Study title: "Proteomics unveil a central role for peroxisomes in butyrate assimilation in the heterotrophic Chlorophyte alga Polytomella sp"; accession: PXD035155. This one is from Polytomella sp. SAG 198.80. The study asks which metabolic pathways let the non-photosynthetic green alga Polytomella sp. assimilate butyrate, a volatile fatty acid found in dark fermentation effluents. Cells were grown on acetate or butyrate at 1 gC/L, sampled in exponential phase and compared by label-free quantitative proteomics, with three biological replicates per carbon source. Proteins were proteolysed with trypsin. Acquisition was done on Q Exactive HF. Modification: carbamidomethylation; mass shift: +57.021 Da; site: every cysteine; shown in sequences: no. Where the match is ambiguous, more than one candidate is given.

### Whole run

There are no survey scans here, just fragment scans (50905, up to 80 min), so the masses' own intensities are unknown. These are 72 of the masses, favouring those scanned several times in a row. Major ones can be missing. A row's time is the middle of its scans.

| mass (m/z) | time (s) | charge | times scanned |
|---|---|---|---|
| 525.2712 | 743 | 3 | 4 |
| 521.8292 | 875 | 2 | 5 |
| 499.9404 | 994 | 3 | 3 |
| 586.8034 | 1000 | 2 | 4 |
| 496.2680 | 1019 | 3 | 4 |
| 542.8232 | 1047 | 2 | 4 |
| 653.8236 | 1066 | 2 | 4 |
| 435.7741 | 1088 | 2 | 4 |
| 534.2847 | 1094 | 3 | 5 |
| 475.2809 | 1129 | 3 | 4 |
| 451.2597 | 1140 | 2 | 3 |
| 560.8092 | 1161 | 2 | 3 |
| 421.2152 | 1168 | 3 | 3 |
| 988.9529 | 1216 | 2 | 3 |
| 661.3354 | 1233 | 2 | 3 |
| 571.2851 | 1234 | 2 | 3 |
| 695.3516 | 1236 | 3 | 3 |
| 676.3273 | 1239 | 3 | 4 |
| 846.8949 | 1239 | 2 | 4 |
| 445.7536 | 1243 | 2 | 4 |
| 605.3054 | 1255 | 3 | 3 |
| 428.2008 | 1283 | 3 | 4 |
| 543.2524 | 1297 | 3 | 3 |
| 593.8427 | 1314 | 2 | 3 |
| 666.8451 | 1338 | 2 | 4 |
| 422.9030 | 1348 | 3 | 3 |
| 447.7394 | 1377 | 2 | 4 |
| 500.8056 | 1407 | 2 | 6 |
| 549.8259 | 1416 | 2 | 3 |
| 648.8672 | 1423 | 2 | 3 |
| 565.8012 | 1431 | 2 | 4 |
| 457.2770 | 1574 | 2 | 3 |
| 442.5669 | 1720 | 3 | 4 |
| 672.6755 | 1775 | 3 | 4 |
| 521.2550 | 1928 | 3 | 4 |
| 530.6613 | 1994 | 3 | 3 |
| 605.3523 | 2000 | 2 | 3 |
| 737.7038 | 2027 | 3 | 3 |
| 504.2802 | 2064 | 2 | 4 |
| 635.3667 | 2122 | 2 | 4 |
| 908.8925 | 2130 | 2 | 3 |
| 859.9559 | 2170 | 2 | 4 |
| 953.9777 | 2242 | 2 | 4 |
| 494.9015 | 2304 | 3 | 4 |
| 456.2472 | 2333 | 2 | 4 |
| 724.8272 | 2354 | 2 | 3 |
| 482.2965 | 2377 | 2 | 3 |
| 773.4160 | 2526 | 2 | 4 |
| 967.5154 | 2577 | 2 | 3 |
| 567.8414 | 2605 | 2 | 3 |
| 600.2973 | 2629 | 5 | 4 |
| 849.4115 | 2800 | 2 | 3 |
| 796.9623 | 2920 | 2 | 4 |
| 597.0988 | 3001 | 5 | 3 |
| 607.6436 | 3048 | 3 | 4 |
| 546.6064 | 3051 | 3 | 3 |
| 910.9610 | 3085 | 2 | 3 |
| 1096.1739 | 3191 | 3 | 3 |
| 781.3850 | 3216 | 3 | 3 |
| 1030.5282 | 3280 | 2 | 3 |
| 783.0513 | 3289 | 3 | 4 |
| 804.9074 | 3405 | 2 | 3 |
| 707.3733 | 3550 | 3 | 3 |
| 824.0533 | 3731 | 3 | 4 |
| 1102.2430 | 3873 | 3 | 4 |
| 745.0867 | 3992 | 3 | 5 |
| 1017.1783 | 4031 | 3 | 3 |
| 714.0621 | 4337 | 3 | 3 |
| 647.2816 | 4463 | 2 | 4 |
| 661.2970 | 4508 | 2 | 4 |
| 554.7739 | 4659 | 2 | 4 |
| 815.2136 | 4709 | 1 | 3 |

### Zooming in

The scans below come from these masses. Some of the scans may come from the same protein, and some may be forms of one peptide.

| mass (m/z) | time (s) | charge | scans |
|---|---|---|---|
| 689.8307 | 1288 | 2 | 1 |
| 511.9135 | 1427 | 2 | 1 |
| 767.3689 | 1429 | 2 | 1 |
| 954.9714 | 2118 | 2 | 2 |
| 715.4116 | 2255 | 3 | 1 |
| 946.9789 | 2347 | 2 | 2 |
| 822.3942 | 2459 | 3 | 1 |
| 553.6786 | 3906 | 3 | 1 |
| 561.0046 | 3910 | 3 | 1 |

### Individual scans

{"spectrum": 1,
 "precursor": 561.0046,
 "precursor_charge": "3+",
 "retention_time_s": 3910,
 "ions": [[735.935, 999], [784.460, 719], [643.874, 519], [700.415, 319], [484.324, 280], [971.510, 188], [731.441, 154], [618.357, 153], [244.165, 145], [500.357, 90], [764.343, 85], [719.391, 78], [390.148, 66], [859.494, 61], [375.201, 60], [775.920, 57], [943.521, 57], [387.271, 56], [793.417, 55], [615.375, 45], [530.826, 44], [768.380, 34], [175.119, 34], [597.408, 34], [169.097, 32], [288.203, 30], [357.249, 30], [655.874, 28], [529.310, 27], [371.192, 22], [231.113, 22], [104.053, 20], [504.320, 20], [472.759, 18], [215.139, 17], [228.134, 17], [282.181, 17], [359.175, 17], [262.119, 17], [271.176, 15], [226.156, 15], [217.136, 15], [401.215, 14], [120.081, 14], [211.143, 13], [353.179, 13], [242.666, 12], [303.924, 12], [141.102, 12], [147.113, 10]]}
Peak annotations:
175.12  y1 +R
288.20  y2 +L
387.27  y3 +V
484.32  y4 +P
242.67  y4(2+)
597.41  y5 +I
643.87  y11(2+)
700.42  y12(2+) +L
735.94  y13(2+) +A
784.46  y14(2+) +P
211.14  b2 +LP
282.18  b3 +A
971.51  b9
271.18  y2-17
943.52  a9
141.10  int. PA-28
169.10  int. PA
Best match: LPALPELSQLIPVLR and a sodium ion in place of a proton (+21.982 Da), position not fixed by the fragments (good, 90%)

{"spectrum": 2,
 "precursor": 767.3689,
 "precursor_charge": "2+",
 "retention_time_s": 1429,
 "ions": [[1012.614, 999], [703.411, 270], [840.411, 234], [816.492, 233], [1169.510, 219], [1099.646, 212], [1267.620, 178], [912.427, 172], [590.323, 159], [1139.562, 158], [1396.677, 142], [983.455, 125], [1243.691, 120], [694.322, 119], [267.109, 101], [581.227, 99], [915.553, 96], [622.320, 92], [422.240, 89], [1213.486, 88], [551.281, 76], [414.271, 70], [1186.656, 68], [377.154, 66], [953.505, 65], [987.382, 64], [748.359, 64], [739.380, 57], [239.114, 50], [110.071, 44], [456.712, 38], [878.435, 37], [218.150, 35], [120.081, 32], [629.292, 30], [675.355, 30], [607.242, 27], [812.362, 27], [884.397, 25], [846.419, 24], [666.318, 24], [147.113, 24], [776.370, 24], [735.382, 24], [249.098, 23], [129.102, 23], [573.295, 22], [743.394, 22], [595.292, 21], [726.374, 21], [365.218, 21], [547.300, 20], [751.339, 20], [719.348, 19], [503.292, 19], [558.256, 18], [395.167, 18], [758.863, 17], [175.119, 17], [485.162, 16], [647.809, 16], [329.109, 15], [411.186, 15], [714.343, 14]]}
Peak annotations:
147.11  y1 +K
218.15  y2 +A
365.22  y3 +F
422.24  y4 +G
551.28  y5 +E
622.32  y6 +A
840.41  y8 +FA
953.51  y9 +I
1139.56  y11 +GE
1267.62  y12 +Q
1396.68  y13 +E
267.11  b2 +HE
395.17  b3 +Q
581.23  b5 +GE
694.32  b6 +I
912.43  b8 +FA
456.71  b8(2+)
983.46  b9 +A
1169.51  b11 +EG
129.10  y1-18
675.36  y7-18
249.10  b2-18
377.15  b3-18
239.11  a2
666.32  a6
758.86  precursor-17(2+)
110.07  immonium H
120.08  immonium F
Best match: HEQGEIFAAEGFAK (firm, 99%)
Apparently also in the isolation window: SDSGSSPVIISTINR/2 at m/z 766.90, with y1 175.12, y4 503.29, y5 590.32, y6 703.41, y7 816.49, y9 1012.61, y10 1099.65, y12 1243.69

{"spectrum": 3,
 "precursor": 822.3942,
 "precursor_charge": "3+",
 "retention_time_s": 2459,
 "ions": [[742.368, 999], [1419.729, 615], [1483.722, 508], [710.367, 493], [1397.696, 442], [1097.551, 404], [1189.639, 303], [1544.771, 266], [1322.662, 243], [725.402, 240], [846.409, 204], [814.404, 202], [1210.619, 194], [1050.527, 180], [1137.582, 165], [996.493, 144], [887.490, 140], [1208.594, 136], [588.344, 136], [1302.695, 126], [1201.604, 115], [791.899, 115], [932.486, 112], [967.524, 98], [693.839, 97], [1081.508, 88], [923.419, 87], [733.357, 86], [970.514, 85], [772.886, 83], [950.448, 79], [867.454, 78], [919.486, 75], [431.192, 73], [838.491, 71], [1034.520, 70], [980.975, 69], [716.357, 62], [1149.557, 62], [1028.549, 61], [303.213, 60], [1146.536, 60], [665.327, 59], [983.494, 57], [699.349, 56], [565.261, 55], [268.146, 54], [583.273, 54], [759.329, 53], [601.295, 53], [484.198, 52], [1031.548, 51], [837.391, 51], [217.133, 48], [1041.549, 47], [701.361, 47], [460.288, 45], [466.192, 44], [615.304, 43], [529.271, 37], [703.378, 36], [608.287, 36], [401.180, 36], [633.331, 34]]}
Peak annotations:
460.29  y4
588.34  y5 +Q
725.40  y6 +H
838.49  y7 +I
967.52  y8 +E
1201.60  y10 +SM[Oxidation]
601.30  y10(2+)
665.33  y12(2+) +GA
693.84  y13(2+) +G
1483.72  y14 +P
742.37  y14(2+)
1097.55  y9-17
633.33  y12-64(2+)
1419.73  y14-64
710.37  y14-64(2+)
733.36  y14-18(2+)
1081.51  y20-18(2+)
484.20  b5-18
583.27  b6-18
Best match: EGVDTVFAYPGGASM[Oxidation]EIHQALTR (good, 90%)

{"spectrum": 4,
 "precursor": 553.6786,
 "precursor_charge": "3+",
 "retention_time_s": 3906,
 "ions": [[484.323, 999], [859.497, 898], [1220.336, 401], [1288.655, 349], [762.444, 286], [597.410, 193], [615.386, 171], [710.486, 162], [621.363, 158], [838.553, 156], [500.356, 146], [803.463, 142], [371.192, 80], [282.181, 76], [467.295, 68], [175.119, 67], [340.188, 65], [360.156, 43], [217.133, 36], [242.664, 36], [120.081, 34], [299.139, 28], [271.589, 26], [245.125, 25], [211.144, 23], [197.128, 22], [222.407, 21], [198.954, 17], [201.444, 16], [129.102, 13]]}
Against scan 1, the neutral mass is about 21.98 Da lighter. Shared peaks include that scan's b2, b3, y1, y4, y4(2+) and y5.
Peak annotations:
175.12  y1 +R
484.32  y4 +PVL
242.66  y4(2+)
597.41  y5 +I
710.49  y6 +L
838.55  y7 +Q
211.14  b2 +LP
282.18  b3 +A
621.36  b6 +LPE
467.30  y4-17
803.46  b8-18
197.13  int. PV
340.19  int. LPE
Best match: LPALPELSQLIPVLR (firm, 99%)
Apparently also in the isolation window: IEQLAPFPFDLVLR/3 at m/z 553.32, with b3 371.19, y4 500.36, y5 615.39, y7 859.50

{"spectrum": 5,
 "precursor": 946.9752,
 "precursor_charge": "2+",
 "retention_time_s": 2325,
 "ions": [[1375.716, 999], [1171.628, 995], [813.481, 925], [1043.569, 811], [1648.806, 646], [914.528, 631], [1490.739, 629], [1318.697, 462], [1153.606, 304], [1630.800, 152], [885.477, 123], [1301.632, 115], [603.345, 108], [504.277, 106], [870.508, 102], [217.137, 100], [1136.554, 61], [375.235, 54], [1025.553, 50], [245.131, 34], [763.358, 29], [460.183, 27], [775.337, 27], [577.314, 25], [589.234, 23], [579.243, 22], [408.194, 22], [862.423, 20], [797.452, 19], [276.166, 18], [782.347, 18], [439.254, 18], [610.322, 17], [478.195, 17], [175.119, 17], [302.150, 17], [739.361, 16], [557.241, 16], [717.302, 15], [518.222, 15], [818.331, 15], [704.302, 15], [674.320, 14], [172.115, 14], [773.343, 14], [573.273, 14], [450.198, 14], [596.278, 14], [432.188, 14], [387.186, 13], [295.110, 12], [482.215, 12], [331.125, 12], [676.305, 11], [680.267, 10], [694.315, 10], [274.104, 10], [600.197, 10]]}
Peak annotations:
175.12  y1 +R
276.17  y2 +T
375.24  y3 +V
504.28  y4 +E
603.35  y5 +V
813.48  y7 +PI
914.53  y8 +T
1043.57  y9 +E
1171.63  y10 +Q
1318.70  y11 +F
1375.72  y12 +G
1490.74  y13 +D
1648.81  y15 +GT
245.13  b2 +MI
302.15  b3 +G
518.22  b5 +TD
1025.55  y9-18
577.31  y10-18(2+)
1630.80  y15-18
557.24  b6-18
704.30  b7-18
217.14  a2
274.10  int. GTD
331.13  int. GTDG
387.19  int. IGTD
439.25  int. PIVE
Best match: MIGTDGFQETPIVEVTR (firm, 99%)

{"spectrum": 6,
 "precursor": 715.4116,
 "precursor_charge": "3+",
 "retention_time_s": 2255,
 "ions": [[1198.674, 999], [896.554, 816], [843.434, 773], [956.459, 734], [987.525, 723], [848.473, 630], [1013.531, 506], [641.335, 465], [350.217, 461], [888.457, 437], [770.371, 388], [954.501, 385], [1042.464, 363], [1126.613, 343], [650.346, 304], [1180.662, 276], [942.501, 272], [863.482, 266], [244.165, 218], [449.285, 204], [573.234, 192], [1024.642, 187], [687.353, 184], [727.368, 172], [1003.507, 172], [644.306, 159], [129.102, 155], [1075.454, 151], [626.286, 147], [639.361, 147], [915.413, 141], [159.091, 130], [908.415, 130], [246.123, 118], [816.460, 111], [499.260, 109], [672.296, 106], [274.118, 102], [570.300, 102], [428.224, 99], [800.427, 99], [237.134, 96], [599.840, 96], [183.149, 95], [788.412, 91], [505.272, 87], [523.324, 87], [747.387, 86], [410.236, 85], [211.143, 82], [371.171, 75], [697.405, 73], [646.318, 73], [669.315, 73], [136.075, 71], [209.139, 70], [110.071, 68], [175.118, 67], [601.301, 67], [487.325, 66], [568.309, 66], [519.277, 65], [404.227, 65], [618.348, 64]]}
Peak annotations:
487.33  y4
244.17  y4(2+)
896.55  y8
1024.64  y9 +K
848.47  y15(2+)
350.22  b3 +LVH
449.29  b4 +V
129.10  y1-18
1003.51  b9-18
371.17  int. PLC
410.24  int. PALQ
523.32  int. PALQL
573.23  int. PLCSD
672.30  int. PLCSDV
110.07  immonium H
Best match: LVHVPLCSDVKPALQLLNK (good, 90%)
Apparently also in the isolation window: SWEDDKQWLWEAAAGSHK/3 at m/z 715.33, with b2 274.12, y4 428.22, y5 499.26, y6 570.30, y7 641.34, y9 956.46

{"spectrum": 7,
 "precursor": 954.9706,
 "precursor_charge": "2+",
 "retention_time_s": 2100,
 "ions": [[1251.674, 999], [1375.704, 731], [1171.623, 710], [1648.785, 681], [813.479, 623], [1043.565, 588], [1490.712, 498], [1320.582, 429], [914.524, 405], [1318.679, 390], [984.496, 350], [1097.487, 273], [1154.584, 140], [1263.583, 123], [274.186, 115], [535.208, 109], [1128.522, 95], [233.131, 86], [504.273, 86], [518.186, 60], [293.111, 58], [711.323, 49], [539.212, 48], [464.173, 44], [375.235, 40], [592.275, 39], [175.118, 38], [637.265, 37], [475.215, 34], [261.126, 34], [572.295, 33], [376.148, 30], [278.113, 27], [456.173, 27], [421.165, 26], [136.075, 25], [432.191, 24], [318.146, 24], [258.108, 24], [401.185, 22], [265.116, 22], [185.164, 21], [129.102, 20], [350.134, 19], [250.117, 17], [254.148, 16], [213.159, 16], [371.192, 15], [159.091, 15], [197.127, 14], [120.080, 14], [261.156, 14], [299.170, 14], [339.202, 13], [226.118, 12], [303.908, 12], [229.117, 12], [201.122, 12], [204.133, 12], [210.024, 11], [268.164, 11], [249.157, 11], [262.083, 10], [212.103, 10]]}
Compared with scan 5, the neutral mass is about 15.99 Da heavier. The peaks in common include that scan's y4, y7, y8, y9, y10, y11, y12 and y15. Shifted by that mass: scan 5's b2 to 261.13, b3 to 318.15.
Peak annotations:
175.12  y1 +R
375.24  y3 +VT
504.27  y4 +E
813.48  y7 +PIV
914.52  y8 +T
1043.57  y9 +E
1171.62  y10 +Q
1318.68  y11 +F
1375.70  y12 +G
1648.79  y15 +GTD
261.13  b2 +M[Oxidation]I
318.15  b3 +G
1154.58  y10-17
197.13  b2-64
254.15  b3-64
401.19  b4-18
233.13  a2
185.16  int. IV-28
201.12  int. VT
213.16  int. IV
229.12  int. VE
258.11  int. QE
120.08  immonium F
Best match: M[Oxidation]IGTDGFQETPIVEVTR (firm, 99%)

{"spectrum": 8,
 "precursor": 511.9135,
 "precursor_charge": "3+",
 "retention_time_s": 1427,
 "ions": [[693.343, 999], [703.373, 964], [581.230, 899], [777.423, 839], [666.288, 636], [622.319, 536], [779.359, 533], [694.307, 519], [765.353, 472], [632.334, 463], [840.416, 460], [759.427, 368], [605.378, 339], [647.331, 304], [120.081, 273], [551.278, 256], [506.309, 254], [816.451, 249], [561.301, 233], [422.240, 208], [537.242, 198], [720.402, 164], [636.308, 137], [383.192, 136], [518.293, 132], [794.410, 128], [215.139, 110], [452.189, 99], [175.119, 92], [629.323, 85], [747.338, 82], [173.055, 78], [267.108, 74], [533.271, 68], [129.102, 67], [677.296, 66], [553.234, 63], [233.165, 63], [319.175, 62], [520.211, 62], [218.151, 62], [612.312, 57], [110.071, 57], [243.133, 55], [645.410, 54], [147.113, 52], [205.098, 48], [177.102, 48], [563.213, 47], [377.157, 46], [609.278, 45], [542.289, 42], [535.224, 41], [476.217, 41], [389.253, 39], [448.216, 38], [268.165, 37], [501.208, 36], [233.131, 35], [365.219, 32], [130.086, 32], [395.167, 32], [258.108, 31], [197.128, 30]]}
The same neutral mass as scan 2, in a different charge state and at about the same time. Recurring here: scan 2's b6, y1, y2, y3, y4, y5, y6 and y8.
Peak annotations:
147.11  y1 +K
218.15  y2 +A
365.22  y3 +F
422.24  y4 +G
551.28  y5 +E
622.32  y6 +A
840.42  y8 +FA
267.11  b2 +HE
395.17  b3 +Q
452.19  b4 +G
581.23  b5 +E
694.31  b6 +I
129.10  y1-18
130.09  y1-17
533.27  y5-18
377.16  b3-18
563.21  b5-18
677.30  b6-17
553.23  a5
258.11  int. AEG
110.07  immonium H
120.08  immonium F
Best match: HEQGEIFAAEGFAK (firm, 99%)

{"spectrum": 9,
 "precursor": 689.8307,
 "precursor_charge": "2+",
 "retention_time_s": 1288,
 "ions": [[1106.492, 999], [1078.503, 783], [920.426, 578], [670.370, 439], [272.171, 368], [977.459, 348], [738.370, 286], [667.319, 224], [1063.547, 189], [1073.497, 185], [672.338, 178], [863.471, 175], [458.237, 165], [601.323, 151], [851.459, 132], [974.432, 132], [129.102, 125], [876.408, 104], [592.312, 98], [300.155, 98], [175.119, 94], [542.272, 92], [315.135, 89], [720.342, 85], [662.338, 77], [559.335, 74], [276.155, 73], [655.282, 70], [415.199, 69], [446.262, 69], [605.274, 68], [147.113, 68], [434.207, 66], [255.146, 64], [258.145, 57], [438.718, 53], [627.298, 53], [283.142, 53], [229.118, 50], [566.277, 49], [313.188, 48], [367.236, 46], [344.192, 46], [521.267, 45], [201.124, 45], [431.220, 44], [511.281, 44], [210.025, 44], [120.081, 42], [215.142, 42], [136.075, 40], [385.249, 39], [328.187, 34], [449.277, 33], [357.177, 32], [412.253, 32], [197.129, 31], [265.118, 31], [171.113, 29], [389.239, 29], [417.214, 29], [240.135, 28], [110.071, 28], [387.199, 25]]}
Peak annotations:
175.12  y1 +R
272.17  y2 +P
458.24  y4 +GE
720.34  y6 +FD
438.72  y7(2+) +R
387.20  b3 +TWV
920.43  b7
977.46  b8 +G
1106.49  b9 +E
255.15  y2-17
974.43  y8-17
1073.50  y9-17
120.08  immonium F
Best match: TWVDRFDGEPR via the M+1 peak (firm, 99%)

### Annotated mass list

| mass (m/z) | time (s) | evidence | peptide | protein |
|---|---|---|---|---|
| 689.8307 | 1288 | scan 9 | TWVDRFDGEPR via the M+1 peak | Acetolactate synthase (A0A7S0YXN6) |
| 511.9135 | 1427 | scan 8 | HEQGEIFAAEGFAK | Acetolactate synthase (A0A7S0YXN6) |
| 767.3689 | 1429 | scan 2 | HEQGEIFAAEGFAK | Acetolactate synthase (A0A7S0YXN6) |
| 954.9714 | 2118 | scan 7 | M[Oxidation]IGTDGFQETPIVEVTR | Acetolactate synthase (A0A7S0YXN6) |
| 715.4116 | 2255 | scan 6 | LVHVPLCSDVKPALQLLNK | Acetolactate synthase (A0A7S0YXN6) |
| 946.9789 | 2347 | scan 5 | MIGTDGFQETPIVEVTR | Acetolactate synthase (A0A7S0YXN6) |
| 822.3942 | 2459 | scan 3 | EGVDTVFAYPGGASM[Oxidation]EIHQALTR | Acetolactate synthase (A0A7S0YXN6) |
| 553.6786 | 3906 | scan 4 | LPALPELSQLIPVLR | Acetolactate synthase (A0A7S0YXN6) |
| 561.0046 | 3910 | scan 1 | LPALPELSQLIPVLR plus a sodium ion in place of a proton (+21.982 Da), site not determined | Acetolactate synthase (A0A7S0YXN6) |

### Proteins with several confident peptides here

- Scans 1, 2, 3, 4, 5, 6, 7, 8 and 9: 6 peptides of Acetolactate synthase (PPAR00522_LOCUS22260, A0A7S0YXN6, Polytomella parva). These scans cover residues 77-87, 100-122, 133-146, 190-206, 270-284 and 396-414 of its 672 residues.